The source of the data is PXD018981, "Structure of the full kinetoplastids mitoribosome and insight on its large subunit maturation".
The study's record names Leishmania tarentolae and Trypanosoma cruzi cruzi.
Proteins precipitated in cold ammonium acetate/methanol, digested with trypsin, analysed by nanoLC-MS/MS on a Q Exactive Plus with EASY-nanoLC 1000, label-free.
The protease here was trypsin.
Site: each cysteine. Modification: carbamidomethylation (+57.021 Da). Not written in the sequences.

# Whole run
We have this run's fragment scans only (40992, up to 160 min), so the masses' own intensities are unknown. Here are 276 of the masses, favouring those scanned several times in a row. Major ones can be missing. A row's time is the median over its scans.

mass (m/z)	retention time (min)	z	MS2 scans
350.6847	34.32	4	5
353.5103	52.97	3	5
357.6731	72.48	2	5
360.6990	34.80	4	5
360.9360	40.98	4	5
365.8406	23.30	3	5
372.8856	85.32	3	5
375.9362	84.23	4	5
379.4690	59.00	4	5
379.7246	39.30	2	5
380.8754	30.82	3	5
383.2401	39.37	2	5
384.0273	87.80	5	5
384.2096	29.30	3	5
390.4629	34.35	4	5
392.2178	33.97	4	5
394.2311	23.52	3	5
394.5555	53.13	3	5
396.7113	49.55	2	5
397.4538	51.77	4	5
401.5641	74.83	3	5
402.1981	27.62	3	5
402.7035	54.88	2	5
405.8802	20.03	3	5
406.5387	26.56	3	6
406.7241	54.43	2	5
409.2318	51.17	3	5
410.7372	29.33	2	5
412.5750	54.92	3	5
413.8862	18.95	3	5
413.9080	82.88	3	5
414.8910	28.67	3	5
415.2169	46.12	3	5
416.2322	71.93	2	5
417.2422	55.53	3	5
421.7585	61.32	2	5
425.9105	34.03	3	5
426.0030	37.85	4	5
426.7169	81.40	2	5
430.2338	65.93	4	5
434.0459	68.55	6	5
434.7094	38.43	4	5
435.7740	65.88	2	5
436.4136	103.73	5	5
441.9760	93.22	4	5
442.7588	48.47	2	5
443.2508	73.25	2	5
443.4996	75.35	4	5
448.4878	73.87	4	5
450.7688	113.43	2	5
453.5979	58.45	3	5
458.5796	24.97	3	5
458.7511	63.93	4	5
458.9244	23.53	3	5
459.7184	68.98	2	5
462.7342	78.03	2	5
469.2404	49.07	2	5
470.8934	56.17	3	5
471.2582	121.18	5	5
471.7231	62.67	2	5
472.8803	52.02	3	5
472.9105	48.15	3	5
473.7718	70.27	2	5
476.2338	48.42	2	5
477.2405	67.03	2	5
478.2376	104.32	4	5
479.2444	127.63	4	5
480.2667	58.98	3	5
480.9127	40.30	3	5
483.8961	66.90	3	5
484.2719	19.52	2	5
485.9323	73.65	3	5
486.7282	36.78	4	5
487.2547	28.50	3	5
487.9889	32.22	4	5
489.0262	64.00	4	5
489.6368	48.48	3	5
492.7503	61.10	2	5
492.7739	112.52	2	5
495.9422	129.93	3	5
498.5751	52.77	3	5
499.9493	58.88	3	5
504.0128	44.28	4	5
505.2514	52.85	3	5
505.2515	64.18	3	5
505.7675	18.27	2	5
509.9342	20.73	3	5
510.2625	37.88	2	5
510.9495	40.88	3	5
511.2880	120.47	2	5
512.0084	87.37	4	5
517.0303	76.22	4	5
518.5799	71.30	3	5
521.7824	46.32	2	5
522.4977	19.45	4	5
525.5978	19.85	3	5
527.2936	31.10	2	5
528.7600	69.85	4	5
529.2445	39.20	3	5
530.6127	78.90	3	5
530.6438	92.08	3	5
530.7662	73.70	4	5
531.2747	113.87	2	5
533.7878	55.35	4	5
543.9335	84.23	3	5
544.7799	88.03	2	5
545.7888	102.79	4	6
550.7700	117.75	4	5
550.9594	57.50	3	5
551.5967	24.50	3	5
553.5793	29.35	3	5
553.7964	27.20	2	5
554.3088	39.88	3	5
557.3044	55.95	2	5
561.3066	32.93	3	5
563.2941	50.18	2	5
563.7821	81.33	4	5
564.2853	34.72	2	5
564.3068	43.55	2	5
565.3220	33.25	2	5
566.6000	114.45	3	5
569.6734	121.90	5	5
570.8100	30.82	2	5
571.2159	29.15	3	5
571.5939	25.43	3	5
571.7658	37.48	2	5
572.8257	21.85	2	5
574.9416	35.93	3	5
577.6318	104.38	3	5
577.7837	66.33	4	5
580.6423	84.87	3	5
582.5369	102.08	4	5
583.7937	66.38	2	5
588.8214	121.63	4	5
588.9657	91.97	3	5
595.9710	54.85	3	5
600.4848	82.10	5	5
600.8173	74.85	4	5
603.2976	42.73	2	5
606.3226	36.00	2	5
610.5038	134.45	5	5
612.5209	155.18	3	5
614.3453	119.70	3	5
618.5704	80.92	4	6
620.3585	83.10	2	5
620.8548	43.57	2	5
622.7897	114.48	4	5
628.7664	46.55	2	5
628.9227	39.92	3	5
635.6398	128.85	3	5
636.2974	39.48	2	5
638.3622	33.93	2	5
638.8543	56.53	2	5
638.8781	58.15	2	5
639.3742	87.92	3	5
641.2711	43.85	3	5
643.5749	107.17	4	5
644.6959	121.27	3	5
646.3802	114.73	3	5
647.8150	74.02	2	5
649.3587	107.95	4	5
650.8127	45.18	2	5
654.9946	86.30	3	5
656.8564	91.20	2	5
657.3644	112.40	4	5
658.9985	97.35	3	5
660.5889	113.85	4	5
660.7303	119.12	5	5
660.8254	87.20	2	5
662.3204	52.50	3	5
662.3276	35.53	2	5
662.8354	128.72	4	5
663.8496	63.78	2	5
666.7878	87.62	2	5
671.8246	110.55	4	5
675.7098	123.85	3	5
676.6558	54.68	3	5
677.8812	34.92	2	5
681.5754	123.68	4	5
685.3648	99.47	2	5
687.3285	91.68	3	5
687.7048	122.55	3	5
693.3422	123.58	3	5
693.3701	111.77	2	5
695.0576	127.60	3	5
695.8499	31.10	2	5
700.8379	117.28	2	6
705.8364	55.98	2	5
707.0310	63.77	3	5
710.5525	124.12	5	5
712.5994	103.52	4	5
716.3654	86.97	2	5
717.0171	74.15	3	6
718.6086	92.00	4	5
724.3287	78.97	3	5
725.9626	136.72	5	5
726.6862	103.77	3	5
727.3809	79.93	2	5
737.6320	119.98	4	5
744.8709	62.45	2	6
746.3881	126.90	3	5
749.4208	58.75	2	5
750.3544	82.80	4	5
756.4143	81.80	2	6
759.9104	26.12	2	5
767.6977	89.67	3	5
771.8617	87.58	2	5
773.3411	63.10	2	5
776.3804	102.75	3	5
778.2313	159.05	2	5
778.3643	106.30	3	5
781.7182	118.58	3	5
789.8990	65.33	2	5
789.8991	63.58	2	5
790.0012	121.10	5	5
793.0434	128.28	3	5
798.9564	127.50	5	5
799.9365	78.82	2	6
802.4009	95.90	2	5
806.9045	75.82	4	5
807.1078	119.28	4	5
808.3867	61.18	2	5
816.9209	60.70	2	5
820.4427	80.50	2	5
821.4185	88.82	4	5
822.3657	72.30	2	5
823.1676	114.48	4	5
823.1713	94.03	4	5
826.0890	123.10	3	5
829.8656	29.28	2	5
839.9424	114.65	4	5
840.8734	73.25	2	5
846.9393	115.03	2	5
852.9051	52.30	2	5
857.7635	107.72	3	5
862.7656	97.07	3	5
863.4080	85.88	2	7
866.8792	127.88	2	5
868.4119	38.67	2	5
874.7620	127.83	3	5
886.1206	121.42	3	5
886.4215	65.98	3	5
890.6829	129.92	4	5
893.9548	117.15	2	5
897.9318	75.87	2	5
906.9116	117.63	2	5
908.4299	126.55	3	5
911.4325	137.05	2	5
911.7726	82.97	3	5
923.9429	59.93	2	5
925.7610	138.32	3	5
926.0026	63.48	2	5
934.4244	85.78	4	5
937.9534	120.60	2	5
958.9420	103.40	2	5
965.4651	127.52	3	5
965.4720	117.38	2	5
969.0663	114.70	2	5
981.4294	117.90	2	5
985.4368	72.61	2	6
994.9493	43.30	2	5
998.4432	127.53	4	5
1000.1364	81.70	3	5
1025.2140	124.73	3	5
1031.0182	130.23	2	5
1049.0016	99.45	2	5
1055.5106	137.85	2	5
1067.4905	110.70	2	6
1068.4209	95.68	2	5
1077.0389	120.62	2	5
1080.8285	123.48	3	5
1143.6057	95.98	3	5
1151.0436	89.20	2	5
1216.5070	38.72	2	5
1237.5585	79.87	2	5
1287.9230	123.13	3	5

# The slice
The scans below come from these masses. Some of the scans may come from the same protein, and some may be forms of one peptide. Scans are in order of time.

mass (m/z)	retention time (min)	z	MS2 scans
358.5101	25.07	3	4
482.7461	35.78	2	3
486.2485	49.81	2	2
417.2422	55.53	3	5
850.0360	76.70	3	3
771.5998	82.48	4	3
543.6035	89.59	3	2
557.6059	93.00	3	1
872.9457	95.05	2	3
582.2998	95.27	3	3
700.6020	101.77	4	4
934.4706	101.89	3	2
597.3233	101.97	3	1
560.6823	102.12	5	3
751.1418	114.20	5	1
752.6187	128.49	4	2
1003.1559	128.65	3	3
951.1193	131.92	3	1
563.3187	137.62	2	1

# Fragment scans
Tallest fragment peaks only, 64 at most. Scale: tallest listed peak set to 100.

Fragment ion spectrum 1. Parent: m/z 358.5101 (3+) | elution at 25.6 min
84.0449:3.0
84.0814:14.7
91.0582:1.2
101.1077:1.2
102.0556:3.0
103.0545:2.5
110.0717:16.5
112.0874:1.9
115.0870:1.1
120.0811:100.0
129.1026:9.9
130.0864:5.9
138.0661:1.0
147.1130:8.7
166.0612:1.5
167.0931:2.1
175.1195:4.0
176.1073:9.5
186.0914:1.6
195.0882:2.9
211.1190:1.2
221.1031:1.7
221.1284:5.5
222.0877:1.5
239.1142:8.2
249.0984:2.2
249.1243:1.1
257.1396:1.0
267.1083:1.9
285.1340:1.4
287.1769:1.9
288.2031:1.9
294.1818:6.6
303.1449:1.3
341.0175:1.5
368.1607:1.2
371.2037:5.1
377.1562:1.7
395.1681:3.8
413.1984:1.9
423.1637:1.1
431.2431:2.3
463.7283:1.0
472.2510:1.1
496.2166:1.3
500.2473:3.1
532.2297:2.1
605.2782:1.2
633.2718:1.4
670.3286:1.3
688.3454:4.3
Peak identities: 84.0449: imm(E-H2O), 84.0814: imm(K-NH3), 101.1077: imm(K), 102.0556: imm(E), 110.0717: imm(H), 120.0811: imm(F), 129.1026: y1-H2O, 130.0864: y1-NH3, 147.1130: y1, 211.1190: internal TH-CO, 221.1031: internal TH-H2O, 221.1284: a2, 239.1142: internal TH, 249.0984: internal HE-H2O, 249.1243: b2, 257.1396: internal HF-CO, 267.1083: internal HE, 285.1340: internal HF, 294.1818: y2, 377.1562: internal HEQ-H2O, 395.1681: internal HEQ, 413.1984: y6++, 431.2431: y3, 463.7283: y7++, 496.2166: internal THEQ, 532.2297: internal HEQH, 670.3286: y5-H2O, 688.3454: y5
Sequences that fit:
* FTHEQHFK - firm
Protein: Uncharacterized protein (LtaPh_3001100, A0A640KMV1)

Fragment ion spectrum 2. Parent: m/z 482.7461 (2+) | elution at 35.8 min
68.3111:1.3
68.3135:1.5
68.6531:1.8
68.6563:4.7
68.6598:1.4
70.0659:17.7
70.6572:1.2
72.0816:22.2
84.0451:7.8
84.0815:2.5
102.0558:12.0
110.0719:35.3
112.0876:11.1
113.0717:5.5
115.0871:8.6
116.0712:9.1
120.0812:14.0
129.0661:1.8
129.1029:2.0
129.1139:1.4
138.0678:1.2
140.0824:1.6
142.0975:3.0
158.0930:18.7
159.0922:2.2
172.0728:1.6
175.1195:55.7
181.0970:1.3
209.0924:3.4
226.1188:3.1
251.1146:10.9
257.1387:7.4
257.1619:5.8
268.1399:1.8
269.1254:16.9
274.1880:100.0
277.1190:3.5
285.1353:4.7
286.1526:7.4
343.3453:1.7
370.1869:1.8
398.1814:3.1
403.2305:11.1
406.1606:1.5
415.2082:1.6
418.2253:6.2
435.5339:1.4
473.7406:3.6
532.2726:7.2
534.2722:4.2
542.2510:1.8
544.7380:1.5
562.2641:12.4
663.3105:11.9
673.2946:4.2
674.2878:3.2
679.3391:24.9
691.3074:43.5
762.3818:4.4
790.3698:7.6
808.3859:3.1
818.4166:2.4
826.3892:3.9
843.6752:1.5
Peak identities: 72.0816: imm(V), 84.0451: imm(E-H2O), 102.0558: a1, 112.0876: imm(R-NH3), 120.0812: imm(F), 129.1139: imm(R), 158.0930: y1-NH3, 175.1195: y1, 257.1619: y2-NH3, 268.1399: b2-H2O, 269.1254: b2-NH3, 274.1880: y2, 277.1190: internal FE, 286.1526: b2, 403.2305: y3, 406.1606: internal FEE, 415.2082: b3-H2O, 418.2253: y6++, 473.7406: parent-H2O++, 532.2726: y4, 534.2722: a4, 562.2641: b4, 663.3105: a5, 673.2946: b5-H2O, 674.2878: b5-NH3, 679.3391: y5, 691.3074: b5, 762.3818: a6, 790.3698: b6, 818.4166: y6-NH3
Sequences that fit:
* ERFEEVR - firm
Protein: Uncharacterized protein (LtaPh_3001100, A0A640KMV1)

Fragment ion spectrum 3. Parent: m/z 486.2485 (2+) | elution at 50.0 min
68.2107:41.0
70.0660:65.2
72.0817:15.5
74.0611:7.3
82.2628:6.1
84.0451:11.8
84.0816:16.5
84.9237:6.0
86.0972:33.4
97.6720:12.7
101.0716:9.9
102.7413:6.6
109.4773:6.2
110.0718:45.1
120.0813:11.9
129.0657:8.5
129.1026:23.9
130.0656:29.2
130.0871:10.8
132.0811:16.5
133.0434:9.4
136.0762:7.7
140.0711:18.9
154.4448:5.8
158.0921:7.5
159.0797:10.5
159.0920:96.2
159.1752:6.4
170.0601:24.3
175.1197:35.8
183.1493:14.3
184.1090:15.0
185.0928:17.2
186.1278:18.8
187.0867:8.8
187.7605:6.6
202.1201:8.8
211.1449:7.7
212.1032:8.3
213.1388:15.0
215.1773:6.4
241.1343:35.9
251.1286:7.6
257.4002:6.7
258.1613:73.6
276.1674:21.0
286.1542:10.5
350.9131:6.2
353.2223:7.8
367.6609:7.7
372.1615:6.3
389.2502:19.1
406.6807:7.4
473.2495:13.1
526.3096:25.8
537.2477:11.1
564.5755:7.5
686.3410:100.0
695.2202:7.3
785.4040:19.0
Peak identities: 72.0817: imm(V), 74.0611: imm(T), 86.0972: imm(L/I), 110.0718: imm(H), 133.0434: imm(C(cam)), 158.0921: y1-NH3, 159.0920: imm(W), 175.1197: y1, 258.1613: a2, 276.1674: y2, 286.1542: b2, 389.2502: y3, 526.3096: y4, 686.3410: y5, 785.4040: y6
Sequences that fit:
* WVCHLTR - firm
Protein: Uncharacterized protein (LtaPh_3001100, A0A640KMV1)

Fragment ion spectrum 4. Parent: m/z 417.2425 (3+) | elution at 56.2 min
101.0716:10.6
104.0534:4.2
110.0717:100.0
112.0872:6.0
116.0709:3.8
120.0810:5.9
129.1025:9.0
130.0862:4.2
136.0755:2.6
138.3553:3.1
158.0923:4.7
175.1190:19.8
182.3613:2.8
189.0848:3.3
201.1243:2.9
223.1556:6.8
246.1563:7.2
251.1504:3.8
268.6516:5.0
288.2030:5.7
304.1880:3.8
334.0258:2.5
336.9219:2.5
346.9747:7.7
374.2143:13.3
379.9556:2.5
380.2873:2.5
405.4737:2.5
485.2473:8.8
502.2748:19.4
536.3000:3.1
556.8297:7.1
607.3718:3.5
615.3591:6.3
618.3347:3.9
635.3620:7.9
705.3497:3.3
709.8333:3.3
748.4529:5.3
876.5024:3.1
Peak identities: 101.0716: imm(Q), 110.0717: imm(H), 112.0872: imm(R-NH3), 158.0923: y1-NH3, 175.1190: y1, 223.1556: a2, 246.1563: y2, 251.1504: b2, 268.6516: b4++, 374.2143: y3, 485.2473: y4-NH3, 502.2748: y4, 536.3000: b4, 556.8297: y9++, 607.3718: a5, 615.3591: y5, 618.3347: b5-NH3, 635.3620: b5, 748.4529: b6, 876.5024: b7
Sequences that fit:
* HLREVLQQAR - firm
Protein: Uncharacterized protein (LtaPh_3001100, A0A640KMV1)

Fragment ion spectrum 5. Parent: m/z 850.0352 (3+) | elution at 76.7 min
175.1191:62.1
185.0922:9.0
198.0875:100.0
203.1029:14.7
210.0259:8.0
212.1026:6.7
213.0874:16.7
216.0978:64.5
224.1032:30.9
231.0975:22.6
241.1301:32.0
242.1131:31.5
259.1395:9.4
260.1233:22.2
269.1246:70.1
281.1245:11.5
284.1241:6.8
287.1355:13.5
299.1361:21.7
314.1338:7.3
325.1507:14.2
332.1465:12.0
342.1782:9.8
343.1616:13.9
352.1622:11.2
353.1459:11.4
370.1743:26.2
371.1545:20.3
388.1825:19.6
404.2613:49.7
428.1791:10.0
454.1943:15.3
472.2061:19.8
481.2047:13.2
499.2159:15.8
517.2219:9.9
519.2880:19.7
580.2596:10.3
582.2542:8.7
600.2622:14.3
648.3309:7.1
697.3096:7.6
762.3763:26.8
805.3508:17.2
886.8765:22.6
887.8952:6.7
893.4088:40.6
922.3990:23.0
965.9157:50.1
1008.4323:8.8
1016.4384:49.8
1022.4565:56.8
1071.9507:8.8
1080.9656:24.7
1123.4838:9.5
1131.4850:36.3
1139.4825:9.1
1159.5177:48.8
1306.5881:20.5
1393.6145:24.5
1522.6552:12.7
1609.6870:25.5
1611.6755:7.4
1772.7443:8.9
Peak identities: 175.1191: y1, 198.0875: b3-H2O, 203.1029: internal TE-CO, 213.0874: internal TE-H2O, 216.0978: b3, 231.0975: internal TE, 242.1131: internal SAT-H2O, 259.1395: a4, 260.1233: internal SAT, 269.1246: b4-H2O, 287.1355: b4, 314.1338: internal TET-H2O, 332.1465: internal TET, 370.1743: b5-H2O, 388.1825: b5, 404.2613: y3, 499.2159: b6-H2O, 517.2219: b6, 519.2880: y4, 580.2596: y9++, 600.2622: b7-H2O, 648.3309: y5, 697.3096: y11++, 762.3763: y6, 805.3508: y13++, 886.8765: y14++, 893.4088: y7, 922.3990: y15++, 965.9157: y16++, 1008.4323: b11-H2O, 1016.4384: y17++, 1022.4565: y8, 1071.9507: y18-H2O++, 1080.9656: y18++, 1131.4850: y19++, 1159.5177: y9, 1306.5881: y10, 1393.6145: y11, 1522.6552: y12, 1609.6870: y13, 1772.7443: y14
Sequences that fit:
* GASATETSAYSESFHEMNEDTKR - firm
Protein: Uncharacterized protein (LtaPh_3001100, A0A640KMV1)

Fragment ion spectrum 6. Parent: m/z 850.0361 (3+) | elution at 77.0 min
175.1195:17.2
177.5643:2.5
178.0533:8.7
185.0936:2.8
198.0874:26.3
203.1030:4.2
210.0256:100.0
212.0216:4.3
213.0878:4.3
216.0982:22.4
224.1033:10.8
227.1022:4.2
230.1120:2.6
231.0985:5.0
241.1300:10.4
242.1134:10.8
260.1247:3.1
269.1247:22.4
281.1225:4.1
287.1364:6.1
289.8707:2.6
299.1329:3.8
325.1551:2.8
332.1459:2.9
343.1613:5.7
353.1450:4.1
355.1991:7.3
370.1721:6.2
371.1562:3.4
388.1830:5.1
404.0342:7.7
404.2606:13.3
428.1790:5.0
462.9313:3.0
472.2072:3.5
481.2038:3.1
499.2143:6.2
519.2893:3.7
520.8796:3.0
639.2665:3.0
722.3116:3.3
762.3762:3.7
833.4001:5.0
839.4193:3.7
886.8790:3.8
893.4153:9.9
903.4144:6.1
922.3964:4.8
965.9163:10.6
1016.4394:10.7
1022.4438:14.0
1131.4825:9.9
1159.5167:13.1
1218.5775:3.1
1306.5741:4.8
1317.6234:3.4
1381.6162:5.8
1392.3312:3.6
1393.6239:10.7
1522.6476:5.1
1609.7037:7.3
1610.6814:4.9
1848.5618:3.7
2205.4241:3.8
The same precursor as scan 5 and at about the same time. Recurring here: scan 5's y11, y12, y13, y14++, y15++, y16++, y17++ and y19++.
Peak identities: 175.1195: y1, 198.0874: b3-H2O, 203.1030: internal TE-CO, 213.0878: internal TE-H2O, 216.0982: b3, 230.1120: internal ASA, 231.0985: internal TE, 242.1134: internal SAT-H2O, 260.1247: internal SAT, 269.1247: b4-H2O, 287.1364: b4, 332.1459: internal TET, 370.1721: b5-H2O, 388.1830: b5, 404.2606: y3, 499.2143: b6-H2O, 519.2893: y4, 762.3762: y6, 886.8790: y14++, 893.4153: y7, 922.3964: y15++, 965.9163: y16++, 1016.4394: y17++, 1022.4438: y8, 1131.4825: y19++, 1159.5167: y9, 1306.5741: y10, 1393.6239: y11, 1522.6476: y12, 1609.7037: y13
Sequences that fit:
* GASATETSAYSESFHEMNEDTKR - firm
Protein: Uncharacterized protein (LtaPh_3001100, A0A640KMV1)

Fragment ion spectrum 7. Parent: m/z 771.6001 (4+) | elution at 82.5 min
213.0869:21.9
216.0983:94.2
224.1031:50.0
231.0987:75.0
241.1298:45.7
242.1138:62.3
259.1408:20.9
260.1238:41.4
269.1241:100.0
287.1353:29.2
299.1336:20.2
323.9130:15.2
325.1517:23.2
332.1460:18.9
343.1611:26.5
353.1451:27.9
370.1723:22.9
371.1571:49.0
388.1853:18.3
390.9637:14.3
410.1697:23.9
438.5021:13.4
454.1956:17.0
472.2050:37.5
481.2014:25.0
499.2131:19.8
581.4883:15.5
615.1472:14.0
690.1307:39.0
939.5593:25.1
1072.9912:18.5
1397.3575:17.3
Relative to scan 6, the neutral mass is about 535.28 Da heavier. Recurring here: scan 6's b3, b4 and b5. Moved by the same mass: scan 6's y3 to 939.5593 (y7 here).
Peak identities: 216.0983: b3, 242.1138: internal SAT-H2O, 259.1408: a4, 260.1238: internal SAT, 269.1241: b4-H2O, 287.1353: b4, 332.1460: internal TET, 370.1723: b5-H2O, 388.1853: b5, 499.2131: b6-H2O, 939.5593: y7, 1072.9912: y17++
Sequences that fit:
* GASATETSAYSESFHEMNEDTKREHLR - tentative
Protein: Uncharacterized protein (LtaPh_3001100, A0A640KMV1), if the peptide is right

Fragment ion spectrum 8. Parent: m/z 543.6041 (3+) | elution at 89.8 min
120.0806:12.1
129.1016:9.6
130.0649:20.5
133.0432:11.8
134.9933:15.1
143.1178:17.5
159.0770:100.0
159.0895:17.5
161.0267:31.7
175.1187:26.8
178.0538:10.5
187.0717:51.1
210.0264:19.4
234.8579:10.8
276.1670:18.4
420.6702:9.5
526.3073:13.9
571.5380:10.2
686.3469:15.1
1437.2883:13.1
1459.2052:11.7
Against scan 3, this peptide measures about 657.31 Da heavier. Shared peaks include that scan's y1, y2, y4 and y5.
Peak identities: 133.0432: imm(C(cam)), 159.0770: a2, 159.0895: imm(W), 175.1187: y1, 187.0717: b2, 276.1670: y2, 526.3073: y4, 686.3469: y5
Sequences that fit:
* DAVTDRWVCHLTR - good
Protein: Uncharacterized protein (LtaPh_3001100, A0A640KMV1)

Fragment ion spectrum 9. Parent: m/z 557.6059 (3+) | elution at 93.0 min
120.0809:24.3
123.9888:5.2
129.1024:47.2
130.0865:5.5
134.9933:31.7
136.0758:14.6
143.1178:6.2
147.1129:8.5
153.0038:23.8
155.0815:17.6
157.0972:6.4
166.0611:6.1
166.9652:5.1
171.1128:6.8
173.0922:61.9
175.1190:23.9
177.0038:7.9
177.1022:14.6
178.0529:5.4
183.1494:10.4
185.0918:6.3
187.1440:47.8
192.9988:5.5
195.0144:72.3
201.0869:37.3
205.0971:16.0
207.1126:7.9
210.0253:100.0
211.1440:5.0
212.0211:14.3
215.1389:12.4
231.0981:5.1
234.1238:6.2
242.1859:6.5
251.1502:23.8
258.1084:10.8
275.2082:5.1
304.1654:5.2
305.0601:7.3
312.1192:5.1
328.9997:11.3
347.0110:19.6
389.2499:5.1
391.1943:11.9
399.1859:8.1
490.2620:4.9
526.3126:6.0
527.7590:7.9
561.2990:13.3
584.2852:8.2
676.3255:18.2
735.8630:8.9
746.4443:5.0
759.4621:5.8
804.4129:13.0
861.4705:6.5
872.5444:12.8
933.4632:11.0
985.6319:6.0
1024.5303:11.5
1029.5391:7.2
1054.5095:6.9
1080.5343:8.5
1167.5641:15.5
Peak identities: 120.0809: imm(F), 173.0922: a2, 175.1190: y1, 201.0869: b2, 258.1084: b3, 304.1654: internal GFV, 391.1943: y3, 490.2620: y4, 561.2990: y5, 584.2852: y10++, 676.3255: y6, 735.8630: y13++, 933.4632: y8, 1080.5343: y9, 1167.5641: y10
Sequences that fit:
* AEGFVSFEKDAVTDR - firm
Protein: Uncharacterized protein (LtaPh_3001100, A0A640KMV1)
Likely co-fragmented peptide: LHTAGRTDMAPLPTEAVYDTEQLKK, charge 5, m/z 557.89; its peaks: 147.1129: y1, 251.1502: b2, 275.2082: y2, 746.4443: y6, 861.4705: y7, 1024.5303: y8, 1054.5095: b10

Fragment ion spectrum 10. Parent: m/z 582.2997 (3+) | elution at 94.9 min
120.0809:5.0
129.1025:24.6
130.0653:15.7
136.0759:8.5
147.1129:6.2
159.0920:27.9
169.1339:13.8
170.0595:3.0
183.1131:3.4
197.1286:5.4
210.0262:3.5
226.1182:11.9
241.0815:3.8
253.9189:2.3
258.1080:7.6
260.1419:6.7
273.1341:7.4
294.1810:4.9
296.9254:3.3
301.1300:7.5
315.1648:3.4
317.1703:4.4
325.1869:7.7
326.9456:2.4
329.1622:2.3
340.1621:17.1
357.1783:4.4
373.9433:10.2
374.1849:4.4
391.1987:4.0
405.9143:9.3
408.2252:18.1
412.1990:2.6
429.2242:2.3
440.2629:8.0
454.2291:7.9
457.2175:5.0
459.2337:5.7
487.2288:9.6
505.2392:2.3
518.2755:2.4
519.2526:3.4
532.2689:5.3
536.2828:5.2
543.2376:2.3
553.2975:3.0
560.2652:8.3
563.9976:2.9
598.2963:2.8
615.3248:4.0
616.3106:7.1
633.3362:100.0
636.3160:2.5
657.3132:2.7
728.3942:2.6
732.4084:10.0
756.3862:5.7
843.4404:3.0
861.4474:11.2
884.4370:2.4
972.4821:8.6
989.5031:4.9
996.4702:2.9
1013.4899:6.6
Peak identities: 120.0809: imm(F), 129.1025: y1-H2O, 147.1129: y1, 159.0920: imm(W), 169.1339: internal PV-CO, 197.1286: internal PV, 226.1182: internal PQ, 258.1080: internal QE, 260.1419: b2, 273.1341: internal NW-CO, 294.1810: y2, 301.1300: internal NW, 317.1703: y5++, 325.1869: internal PVQ, 329.1622: b5++, 340.1621: internal PQN, 357.1783: internal VQE, 374.1849: b3, 391.1987: y3-NH3, 408.2252: y3, 429.2242: internal KNW, 454.2291: internal PVQE, 487.2288: internal PQNF, 518.2755: y4-H2O, 519.2526: y4-NH3, 532.2689: a4, 536.2828: y4, 543.2376: b4-NH3, 553.2975: internal PVQEV, 560.2652: b4, 616.3106: y5-NH3, 633.3362: y5, 657.3132: b5, 728.3942: a6, 732.4084: y6, 756.3862: b6, 843.4404: y7-H2O, 861.4474: y7, 884.4370: b7, 972.4821: y8-NH3, 989.5031: y8, 996.4702: b8-NH3, 1013.4899: b8
Sequences that fit:
* MKNWPVQEVPQNFK - firm
Protein: Uncharacterized protein (LtaPh_3001100, A0A640KMV1)

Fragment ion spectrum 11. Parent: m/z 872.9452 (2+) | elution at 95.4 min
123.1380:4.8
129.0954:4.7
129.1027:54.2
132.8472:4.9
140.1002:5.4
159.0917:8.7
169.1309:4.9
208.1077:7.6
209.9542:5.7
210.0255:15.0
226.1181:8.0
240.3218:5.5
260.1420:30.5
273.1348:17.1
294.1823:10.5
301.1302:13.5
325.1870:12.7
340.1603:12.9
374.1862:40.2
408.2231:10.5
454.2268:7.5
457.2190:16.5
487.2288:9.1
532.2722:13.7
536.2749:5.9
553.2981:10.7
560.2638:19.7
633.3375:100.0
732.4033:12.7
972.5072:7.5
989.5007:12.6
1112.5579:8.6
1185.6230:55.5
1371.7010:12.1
Same neutral mass as scan 10, at another charge. Shared peaks include that scan's b3, b4, y2, y3, y4, y5, y6 and y8.
Peak identities: 129.1027: y1-H2O, 159.0917: imm(W), 226.1181: internal PQ, 260.1420: b2, 273.1348: internal NW-CO, 294.1823: y2, 301.1302: internal NW, 325.1870: internal PVQ, 340.1603: internal PQN, 374.1862: b3, 408.2231: y3, 454.2268: internal PVQE, 487.2288: internal PQNF, 532.2722: a4, 536.2749: y4, 553.2981: internal PVQEV, 560.2638: b4, 633.3375: y5, 732.4033: y6, 989.5007: y8, 1112.5579: b9, 1185.6230: y10, 1371.7010: y11
Sequences that fit:
* MKNWPVQEVPQNFK - firm
Protein: Uncharacterized protein (LtaPh_3001100, A0A640KMV1)

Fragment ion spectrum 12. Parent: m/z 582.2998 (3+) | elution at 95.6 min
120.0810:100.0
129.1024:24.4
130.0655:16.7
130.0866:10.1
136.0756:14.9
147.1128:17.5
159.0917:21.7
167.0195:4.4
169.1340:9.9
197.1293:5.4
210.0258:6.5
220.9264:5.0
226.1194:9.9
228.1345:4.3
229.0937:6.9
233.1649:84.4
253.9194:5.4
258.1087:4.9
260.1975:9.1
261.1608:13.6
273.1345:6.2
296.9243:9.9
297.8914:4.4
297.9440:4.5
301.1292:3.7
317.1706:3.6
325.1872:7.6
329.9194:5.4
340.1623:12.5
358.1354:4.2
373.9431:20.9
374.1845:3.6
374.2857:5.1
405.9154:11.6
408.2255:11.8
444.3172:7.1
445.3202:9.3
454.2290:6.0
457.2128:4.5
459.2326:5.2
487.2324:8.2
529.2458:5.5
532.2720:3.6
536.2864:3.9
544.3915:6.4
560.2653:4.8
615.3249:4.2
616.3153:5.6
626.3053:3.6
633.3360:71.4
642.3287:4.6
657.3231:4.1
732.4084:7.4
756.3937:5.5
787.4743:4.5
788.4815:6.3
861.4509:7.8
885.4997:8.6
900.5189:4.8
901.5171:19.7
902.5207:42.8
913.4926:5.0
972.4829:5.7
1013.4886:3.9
Same precursor as scan 10. Recurring here: that scan's b8, y1, y3, y4, y5, y5++, y6 and y7.
Peak identities: 120.0810: imm(F), 129.1024: y1-H2O, 130.0866: y1-NH3, 147.1128: y1, 159.0917: imm(W), 317.1706: y5++, 325.1872: internal PVQ, 340.1623: internal PQN, 374.1845: b3, 408.2255: y3, 454.2290: internal PVQE, 487.2324: internal PQNF, 532.2720: a4, 536.2864: y4, 560.2653: b4, 616.3153: y5-NH3, 633.3360: y5, 657.3231: b5, 732.4084: y6, 756.3937: b6, 861.4509: y7, 972.4829: y8-NH3, 1013.4886: b8
Sequences that fit:
* MKNWPVQEVPQNFK - firm
Protein: Uncharacterized protein (LtaPh_3001100, A0A640KMV1)

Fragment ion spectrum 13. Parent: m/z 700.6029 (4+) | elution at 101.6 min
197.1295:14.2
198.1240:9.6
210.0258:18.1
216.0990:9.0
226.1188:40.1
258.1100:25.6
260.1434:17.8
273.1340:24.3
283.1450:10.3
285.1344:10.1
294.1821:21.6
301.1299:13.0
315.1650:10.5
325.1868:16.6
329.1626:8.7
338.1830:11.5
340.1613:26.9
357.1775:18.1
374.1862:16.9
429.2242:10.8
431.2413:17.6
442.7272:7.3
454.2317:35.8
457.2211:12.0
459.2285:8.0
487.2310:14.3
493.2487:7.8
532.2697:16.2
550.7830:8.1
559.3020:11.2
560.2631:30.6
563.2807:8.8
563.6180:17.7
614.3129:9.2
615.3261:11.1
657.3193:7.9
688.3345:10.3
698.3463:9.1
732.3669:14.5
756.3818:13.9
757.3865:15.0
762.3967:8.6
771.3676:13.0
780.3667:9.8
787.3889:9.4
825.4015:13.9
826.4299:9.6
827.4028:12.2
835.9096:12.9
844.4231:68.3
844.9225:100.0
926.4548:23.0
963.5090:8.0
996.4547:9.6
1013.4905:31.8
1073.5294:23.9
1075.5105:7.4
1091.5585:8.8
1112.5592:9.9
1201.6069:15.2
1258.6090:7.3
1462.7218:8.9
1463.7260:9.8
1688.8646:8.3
Compared with scan 12, the neutral mass is about 1054.50 Da heavier. The peaks in common include that scan's b3, b4, b5, b6 and b8. Moved by the same mass, divided by the ion's charge: scan 12's y1 to 1201.6069 (y9 here), y3 to 1462.7218 (y11 here), y5++ to 844.4231 (y13++ here).
Peak identities: 260.1434: b2, 294.1821: y2, 325.1868: internal PVQ, 329.1626: b5++, 340.1613: internal PQN, 357.1775: internal VQE, 374.1862: b3, 429.2242: internal KNW, 431.2413: y3, 442.7272: b7++, 454.2317: internal PVQE, 487.2310: internal PQNF, 532.2697: a4, 559.3020: y4, 560.2631: b4, 563.2807: y13+++, 563.6180: y13+++ 13C, 615.3261: internal PQNFK, 657.3193: b5, 756.3818: b6, 762.3967: internal PQNFKF, 787.3889: y12-NH3++, 825.4015: y6, 835.9096: y13-NH3++, 844.4231: y13++, 844.9225: y13++ 13C, 926.4548: y7, 996.4547: b8-NH3, 1013.4905: b8, 1073.5294: y8, 1112.5592: b9, 1201.6069: y9, 1462.7218: y11, 1463.7260: y11 13C
Sequences that fit:
* MKNWPVQEVPQNFKFTHEQHFK - firm
Protein: Uncharacterized protein (LtaPh_3001100, A0A640KMV1)

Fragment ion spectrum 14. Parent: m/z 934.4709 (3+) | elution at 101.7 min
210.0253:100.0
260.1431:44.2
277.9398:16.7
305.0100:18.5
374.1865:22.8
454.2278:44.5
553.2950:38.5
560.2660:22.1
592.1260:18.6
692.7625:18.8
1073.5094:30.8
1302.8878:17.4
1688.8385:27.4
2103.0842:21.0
Peak identities: 260.1431: b2, 374.1865: b3, 454.2278: internal PVQE, 553.2950: internal PVQEV, 560.2660: b4, 1073.5094: y8
Sequences that fit:
* MKNWPVQEVPQNFKFTHEQHFK via the M+2 peak - tentative
Protein: Uncharacterized protein (LtaPh_3001100, A0A640KMV1), if the peptide is right

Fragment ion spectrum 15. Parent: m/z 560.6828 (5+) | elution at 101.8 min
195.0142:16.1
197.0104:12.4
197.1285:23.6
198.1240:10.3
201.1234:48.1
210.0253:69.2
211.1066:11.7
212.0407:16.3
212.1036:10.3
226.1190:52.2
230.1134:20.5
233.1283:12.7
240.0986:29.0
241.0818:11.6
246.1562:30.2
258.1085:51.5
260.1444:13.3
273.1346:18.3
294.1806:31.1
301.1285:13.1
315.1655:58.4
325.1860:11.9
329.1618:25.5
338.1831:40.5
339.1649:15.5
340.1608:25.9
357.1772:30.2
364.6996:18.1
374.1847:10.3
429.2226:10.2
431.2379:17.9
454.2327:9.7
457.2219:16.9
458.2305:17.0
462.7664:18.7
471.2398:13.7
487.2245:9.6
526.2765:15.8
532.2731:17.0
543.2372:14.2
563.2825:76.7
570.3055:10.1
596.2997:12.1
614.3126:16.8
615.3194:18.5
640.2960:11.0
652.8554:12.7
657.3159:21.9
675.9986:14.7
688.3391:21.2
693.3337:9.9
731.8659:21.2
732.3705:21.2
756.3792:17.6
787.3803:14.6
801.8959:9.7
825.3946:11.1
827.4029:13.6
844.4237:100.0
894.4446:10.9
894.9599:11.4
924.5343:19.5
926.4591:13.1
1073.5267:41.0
Same neutral mass as scan 13, in a different charge state and at about the same time. The peaks in common include scan 13's b6, y2, y3, y6, y7, y8, y13++ and y13+++.
Peak identities: 260.1444: b2, 294.1806: y2, 325.1860: internal PVQ, 329.1618: b5++, 339.1649: internal VQE-H2O, 340.1608: internal PQN, 357.1772: internal VQE, 374.1847: b3, 429.2226: internal KNW, 431.2379: y3, 526.2765: internal KNWP, 543.2372: b4-NH3, 563.2825: y13+++, 596.2997: y14+++, 615.3194: internal PQNFK, 640.2960: b5-NH3, 657.3159: b5, 688.3391: y5, 731.8659: y11++, 732.3705: y11++ 13C, 756.3792: b6, 787.3803: y12-NH3++, 825.3946: y6, 844.4237: y13++, 926.4591: y7, 1073.5267: y8
Sequences that fit:
* MKNWPVQEVPQNFKFTHEQHFK - firm
Protein: Uncharacterized protein (LtaPh_3001100, A0A640KMV1)

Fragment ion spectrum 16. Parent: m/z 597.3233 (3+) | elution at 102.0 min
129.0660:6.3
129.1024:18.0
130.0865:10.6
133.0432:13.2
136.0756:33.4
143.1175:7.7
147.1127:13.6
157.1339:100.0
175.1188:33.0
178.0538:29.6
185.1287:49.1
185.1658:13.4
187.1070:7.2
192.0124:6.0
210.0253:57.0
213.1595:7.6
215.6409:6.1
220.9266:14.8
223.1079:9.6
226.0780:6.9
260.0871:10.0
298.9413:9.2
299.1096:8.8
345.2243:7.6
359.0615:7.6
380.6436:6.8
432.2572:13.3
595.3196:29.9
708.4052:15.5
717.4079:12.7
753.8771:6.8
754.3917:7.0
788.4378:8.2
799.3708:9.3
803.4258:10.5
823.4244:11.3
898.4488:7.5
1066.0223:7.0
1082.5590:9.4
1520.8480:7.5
Peak identities: 129.0660: internal GA, 136.0756: imm(Y), 157.1339: a2, 175.1188: y1, 185.1287: b2, 185.1658: internal LV-CO, 213.1595: internal LV, 345.2243: y3, 432.2572: y4, 595.3196: y5, 708.4052: y6, 803.4258: y15++, 823.4244: y7, 1082.5590: b11
Sequences that fit:
* ALVGARAEAQDLYSGLR - firm
Protein: Uncharacterized protein (LtaPh_3001100, A0A640KMV1)

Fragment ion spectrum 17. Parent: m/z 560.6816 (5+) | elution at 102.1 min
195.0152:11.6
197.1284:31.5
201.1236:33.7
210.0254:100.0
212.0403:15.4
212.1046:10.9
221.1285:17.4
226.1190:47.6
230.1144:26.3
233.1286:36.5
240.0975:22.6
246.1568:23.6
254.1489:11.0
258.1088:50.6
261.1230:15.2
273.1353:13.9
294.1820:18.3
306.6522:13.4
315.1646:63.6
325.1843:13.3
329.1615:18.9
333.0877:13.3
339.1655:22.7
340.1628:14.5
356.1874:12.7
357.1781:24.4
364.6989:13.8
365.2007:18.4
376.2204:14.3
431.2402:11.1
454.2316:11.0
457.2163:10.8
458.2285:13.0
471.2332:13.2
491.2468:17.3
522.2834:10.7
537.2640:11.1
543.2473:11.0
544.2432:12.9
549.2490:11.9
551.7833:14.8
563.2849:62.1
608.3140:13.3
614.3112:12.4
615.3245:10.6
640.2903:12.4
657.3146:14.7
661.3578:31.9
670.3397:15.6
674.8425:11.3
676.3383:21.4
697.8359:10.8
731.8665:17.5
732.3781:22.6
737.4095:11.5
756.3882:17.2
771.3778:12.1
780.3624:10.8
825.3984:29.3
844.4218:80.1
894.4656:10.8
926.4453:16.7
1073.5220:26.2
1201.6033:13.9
The same precursor as scan 15 and at about the same time. The peaks in common include that scan's y2, y3, y6, y7, y8, y11++, y13++ and y13+++.
Peak identities: 230.1144: y5+++, 294.1820: y2, 325.1843: internal PVQ, 329.1615: b5++, 339.1655: internal VQE-H2O, 340.1628: internal PQN, 357.1781: internal VQE, 431.2402: y3, 454.2316: internal PVQE, 537.2640: y8++, 543.2473: b4-NH3, 563.2849: y13+++, 615.3245: internal PQNFK, 640.2903: b5-NH3, 657.3146: b5, 670.3397: y5-H2O, 674.8425: y10++, 731.8665: y11++, 756.3882: b6, 825.3984: y6, 844.4218: y13++, 926.4453: y7, 1073.5220: y8, 1201.6033: y9
Sequences that fit:
* MKNWPVQEVPQNFKFTHEQHFK - firm
Protein: Uncharacterized protein (LtaPh_3001100, A0A640KMV1)

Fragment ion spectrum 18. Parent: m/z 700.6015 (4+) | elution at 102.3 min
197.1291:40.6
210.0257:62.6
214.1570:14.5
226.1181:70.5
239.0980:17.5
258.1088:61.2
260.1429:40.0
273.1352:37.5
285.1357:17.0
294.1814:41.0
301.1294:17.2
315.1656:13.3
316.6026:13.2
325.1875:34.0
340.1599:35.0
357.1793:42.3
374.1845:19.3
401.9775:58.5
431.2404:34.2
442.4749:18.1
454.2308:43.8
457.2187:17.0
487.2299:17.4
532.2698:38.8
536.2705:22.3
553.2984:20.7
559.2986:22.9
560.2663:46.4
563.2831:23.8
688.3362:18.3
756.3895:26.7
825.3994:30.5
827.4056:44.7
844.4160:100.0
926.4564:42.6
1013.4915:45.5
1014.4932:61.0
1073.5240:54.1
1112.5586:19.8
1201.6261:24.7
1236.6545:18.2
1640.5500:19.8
Same neutral mass as scan 15, at another charge. The peaks in common include that scan's y2, y3, y5, y6, y7, y8, y13++ and y13+++.
Peak identities: 197.1291: internal PV, 226.1181: internal PQ, 258.1088: internal QE, 260.1429: b2, 273.1352: internal NW-CO, 285.1357: internal HF, 294.1814: y2, 301.1294: internal NW, 325.1875: internal PVQ, 340.1599: internal PQN, 357.1793: internal VQE, 374.1845: b3, 431.2404: y3, 454.2308: internal PVQE, 487.2299: internal PQNF, 532.2698: a4, 553.2984: internal PVQEV, 559.2986: y4, 560.2663: b4, 563.2831: y13+++, 688.3362: y5, 756.3895: b6, 825.3994: y6, 844.4160: y13++, 926.4564: y7, 1013.4915: b8, 1073.5240: y8, 1112.5586: b9, 1201.6261: y9
Sequences that fit:
* MKNWPVQEVPQNFKFTHEQHFK - firm
Protein: Uncharacterized protein (LtaPh_3001100, A0A640KMV1)

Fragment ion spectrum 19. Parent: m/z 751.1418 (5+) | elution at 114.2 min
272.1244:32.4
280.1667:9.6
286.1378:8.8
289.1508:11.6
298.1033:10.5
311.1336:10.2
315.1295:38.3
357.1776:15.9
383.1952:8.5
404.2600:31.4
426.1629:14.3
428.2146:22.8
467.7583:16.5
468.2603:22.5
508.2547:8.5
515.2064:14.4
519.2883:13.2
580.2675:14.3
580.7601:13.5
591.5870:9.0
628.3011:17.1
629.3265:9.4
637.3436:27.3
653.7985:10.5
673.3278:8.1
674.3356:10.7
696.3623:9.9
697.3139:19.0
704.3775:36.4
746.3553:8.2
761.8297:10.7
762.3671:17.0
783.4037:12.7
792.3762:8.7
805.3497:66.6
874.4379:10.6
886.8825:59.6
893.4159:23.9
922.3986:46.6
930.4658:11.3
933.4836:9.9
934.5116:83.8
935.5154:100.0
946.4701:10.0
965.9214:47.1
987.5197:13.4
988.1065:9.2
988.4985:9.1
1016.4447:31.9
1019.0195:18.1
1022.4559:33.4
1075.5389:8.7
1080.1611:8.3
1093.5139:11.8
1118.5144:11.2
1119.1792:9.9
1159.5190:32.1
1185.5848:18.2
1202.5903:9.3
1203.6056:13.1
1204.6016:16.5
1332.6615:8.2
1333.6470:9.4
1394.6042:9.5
Against scan 6, the neutral mass is about 1203.59 Da heavier. Shared peaks include scan 6's y6, y7, y8, y9, y14++, y15++, y16++ and y17++.
Peak identities: 272.1244: b3, 315.1295: internal AQD, 357.1776: internal QDL, 404.2600: y3, 428.2146: internal AQDL, 515.2064: b5, 519.2883: y4, 580.2675: y9++, 591.5870: y14+++, 628.3011: b6, 653.7985: y10++, 697.3139: y11++, 761.8297: y12++, 762.3671: y6, 805.3497: y13++, 886.8825: y14++, 893.4159: y7, 922.3986: y15++, 965.9214: y16++, 1016.4447: y17++, 1022.4559: y8, 1159.5190: y9, 1204.6016: b11, 1332.6615: b13
Sequences that fit:
* AEAQDLYSGLRGASATETSAYSESFHEMNEDTKR - firm
Protein: Uncharacterized protein (LtaPh_3001100, A0A640KMV1)

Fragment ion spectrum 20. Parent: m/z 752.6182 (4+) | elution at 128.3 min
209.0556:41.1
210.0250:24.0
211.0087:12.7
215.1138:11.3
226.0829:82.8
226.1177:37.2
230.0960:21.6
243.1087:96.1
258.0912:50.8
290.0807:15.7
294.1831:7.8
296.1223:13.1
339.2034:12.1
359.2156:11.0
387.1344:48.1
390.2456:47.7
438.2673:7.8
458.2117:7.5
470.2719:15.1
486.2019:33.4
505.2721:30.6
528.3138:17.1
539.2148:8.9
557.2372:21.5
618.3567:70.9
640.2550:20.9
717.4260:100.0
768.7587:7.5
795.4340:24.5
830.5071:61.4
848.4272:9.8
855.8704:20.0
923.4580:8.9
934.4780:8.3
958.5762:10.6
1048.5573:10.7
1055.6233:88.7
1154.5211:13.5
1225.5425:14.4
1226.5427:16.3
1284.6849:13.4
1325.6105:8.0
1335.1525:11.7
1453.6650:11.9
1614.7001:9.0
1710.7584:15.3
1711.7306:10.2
Peak identities: 215.1138: a2, 226.0829: b2-NH3, 226.1177: internal QP, 230.0960: internal PC-CO, 243.1087: b2, 258.0912: internal PC, 290.0807: internal CE, 339.2034: internal PQI, 359.2156: y6++, 387.1344: internal PCE, 390.2456: y3, 438.2673: internal PQIV, 486.2019: internal PCEV, 505.2721: y4, 528.3138: y9++, 557.2372: internal PCEVA, 618.3567: y5, 717.4260: y6, 830.5071: y7, 958.5762: y8, 1055.6233: y9, 1284.6849: y11
Sequences that fit:
* NQPCEVASLWQHCLNDPQIVLDSKR - good
Protein: Uncharacterized protein (LtaPh_3001100, A0A640KMV1)

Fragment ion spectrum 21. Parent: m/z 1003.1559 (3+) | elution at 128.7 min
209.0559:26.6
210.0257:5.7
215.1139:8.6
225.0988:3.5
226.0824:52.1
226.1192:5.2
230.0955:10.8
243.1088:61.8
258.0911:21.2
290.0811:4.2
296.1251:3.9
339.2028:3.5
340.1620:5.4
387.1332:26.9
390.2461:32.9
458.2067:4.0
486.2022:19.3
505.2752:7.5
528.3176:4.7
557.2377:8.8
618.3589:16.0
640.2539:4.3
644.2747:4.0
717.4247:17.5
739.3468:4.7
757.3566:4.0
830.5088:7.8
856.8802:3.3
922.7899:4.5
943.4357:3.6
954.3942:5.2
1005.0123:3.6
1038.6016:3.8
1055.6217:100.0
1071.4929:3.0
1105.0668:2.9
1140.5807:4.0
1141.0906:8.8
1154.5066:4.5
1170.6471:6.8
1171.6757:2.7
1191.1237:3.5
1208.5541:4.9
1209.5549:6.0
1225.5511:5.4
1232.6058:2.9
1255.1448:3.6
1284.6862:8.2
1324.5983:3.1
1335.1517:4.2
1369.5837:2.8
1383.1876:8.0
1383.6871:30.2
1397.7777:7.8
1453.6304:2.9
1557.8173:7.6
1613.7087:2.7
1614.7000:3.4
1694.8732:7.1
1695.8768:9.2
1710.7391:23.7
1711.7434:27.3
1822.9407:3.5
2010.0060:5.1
Same neutral mass as scan 20, at another charge and at about the same time. Recurring here: scan 20's y3, y4, y5, y6, y7, y9, y9++ and y11.
Peak identities: 215.1139: a2, 225.0988: b2-H2O, 226.0824: b2-NH3, 226.1192: internal QP, 230.0955: internal PC-CO, 243.1088: b2, 258.0911: internal PC, 290.0811: internal CE, 339.2028: internal PQI, 340.1620: b3, 387.1332: internal PCE, 390.2461: y3, 486.2022: internal PCEV, 505.2752: y4, 528.3176: y9++, 557.2377: internal PCEVA, 618.3589: y5, 644.2747: internal PCEVAS, 717.4247: y6, 830.5088: y7, 1005.0123: y16++, 1038.6016: y9-NH3, 1055.6217: y9, 1105.0668: y18++, 1140.5807: y19++, 1141.0906: y19++ 13C, 1170.6471: y10, 1284.6862: y11, 1383.1876: y23++, 1397.7777: y12, 1557.8173: y13, 1694.8732: y14, 1695.8768: y14 13C, 1822.9407: y15
Sequences that fit:
* NQPCEVASLWQHCLNDPQIVLDSKR - firm
Protein: Uncharacterized protein (LtaPh_3001100, A0A640KMV1)

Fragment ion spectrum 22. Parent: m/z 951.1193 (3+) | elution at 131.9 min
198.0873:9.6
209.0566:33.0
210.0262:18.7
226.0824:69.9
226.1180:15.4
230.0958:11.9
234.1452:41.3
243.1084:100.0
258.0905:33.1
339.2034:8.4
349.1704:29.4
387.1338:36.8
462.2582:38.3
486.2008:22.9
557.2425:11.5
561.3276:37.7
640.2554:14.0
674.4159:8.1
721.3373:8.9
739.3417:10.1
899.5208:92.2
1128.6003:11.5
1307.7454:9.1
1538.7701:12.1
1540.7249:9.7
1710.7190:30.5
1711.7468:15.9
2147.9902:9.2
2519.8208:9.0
Relative to scan 20, this peptide measures about 156.11 Da lighter. Recurring here: scan 20's b2. Shifted by that mass: that scan's y3 to 234.1452 (y2 here), y4 to 349.1704 (y3 here), y5 to 462.2582 (y4 here), y6 to 561.3276 (y5 here), y7 to 674.4159 (y6 here).
Peak identities: 226.0824: b2-NH3, 226.1180: internal QP, 230.0958: internal PC-CO, 234.1452: y2, 243.1084: b2, 258.0905: internal PC, 339.2034: internal PQI, 349.1704: y3, 387.1338: internal PCE, 462.2582: y4, 486.2008: internal PCEV, 557.2425: internal PCEVA, 561.3276: y5, 674.4159: y6, 899.5208: y8, 1128.6003: y10, 1538.7701: y13
Sequences that fit:
* NQPCEVASLWQHCLNDPQIVLDSK - good
Protein: Uncharacterized protein (LtaPh_3001100, A0A640KMV1)

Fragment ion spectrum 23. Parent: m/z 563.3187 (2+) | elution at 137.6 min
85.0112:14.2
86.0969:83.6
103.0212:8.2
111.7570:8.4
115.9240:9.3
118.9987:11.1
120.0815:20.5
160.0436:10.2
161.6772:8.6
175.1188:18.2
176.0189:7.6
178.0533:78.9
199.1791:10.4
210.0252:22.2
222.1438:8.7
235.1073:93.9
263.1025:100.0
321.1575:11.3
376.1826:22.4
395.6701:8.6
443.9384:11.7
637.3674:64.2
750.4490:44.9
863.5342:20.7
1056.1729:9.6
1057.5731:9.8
Peak identities: 86.0969: imm(L/I), 120.0815: imm(F), 175.1188: y1, 235.1073: a2, 263.1025: b2, 321.1575: y2-NH3, 376.1826: b3, 637.3674: y5, 750.4490: y6, 863.5342: y7
Sequences that fit:
* DFLLSVLYR - firm
Protein: Uncharacterized protein (LtaPh_3001100, A0A640KMV1)

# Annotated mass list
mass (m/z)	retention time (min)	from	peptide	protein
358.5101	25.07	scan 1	FTHEQHFK	Uncharacterized protein (A0A640KMV1)
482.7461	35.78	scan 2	ERFEEVR	Uncharacterized protein (A0A640KMV1)
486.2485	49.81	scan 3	WVCHLTR	Uncharacterized protein (A0A640KMV1)
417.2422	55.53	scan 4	HLREVLQQAR	Uncharacterized protein (A0A640KMV1)
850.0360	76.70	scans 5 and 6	GASATETSAYSESFHEMNEDTKR	Uncharacterized protein (A0A640KMV1)
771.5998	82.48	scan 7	GASATETSAYSESFHEMNEDTKREHLR (uncertain)	Uncharacterized protein (A0A640KMV1), if the peptide is right
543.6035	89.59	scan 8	DAVTDRWVCHLTR	Uncharacterized protein (A0A640KMV1)
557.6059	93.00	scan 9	AEGFVSFEKDAVTDR	Uncharacterized protein (A0A640KMV1)
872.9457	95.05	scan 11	MKNWPVQEVPQNFK	Uncharacterized protein (A0A640KMV1)
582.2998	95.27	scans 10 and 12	MKNWPVQEVPQNFK	Uncharacterized protein (A0A640KMV1)
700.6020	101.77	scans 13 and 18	MKNWPVQEVPQNFKFTHEQHFK	Uncharacterized protein (A0A640KMV1)
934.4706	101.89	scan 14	MKNWPVQEVPQNFKFTHEQHFK via the M+2 peak (uncertain)	Uncharacterized protein (A0A640KMV1), if the peptide is right
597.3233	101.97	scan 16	ALVGARAEAQDLYSGLR	Uncharacterized protein (A0A640KMV1)
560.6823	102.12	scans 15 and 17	MKNWPVQEVPQNFKFTHEQHFK	Uncharacterized protein (A0A640KMV1)
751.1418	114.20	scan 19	AEAQDLYSGLRGASATETSAYSESFHEMNEDTKR	Uncharacterized protein (A0A640KMV1)
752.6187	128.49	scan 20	NQPCEVASLWQHCLNDPQIVLDSKR	Uncharacterized protein (A0A640KMV1)
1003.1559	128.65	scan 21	NQPCEVASLWQHCLNDPQIVLDSKR	Uncharacterized protein (A0A640KMV1)
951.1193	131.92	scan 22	NQPCEVASLWQHCLNDPQIVLDSK	Uncharacterized protein (A0A640KMV1)
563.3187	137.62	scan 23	DFLLSVLYR	Uncharacterized protein (A0A640KMV1)

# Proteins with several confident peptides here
- Scans 1, 2, 3, 4, 5, 6, 8, 9, 10, 11, 12, 13, 15, 16, 17, 18, 19, 20, 21, 22 and 23: 14 peptides of Uncharacterized protein (LtaPh_3001100, A0A640KMV1). These scans cover residues 26-47 and 61-173 of its 240 residues. Scans 7 and 14 may belong here too.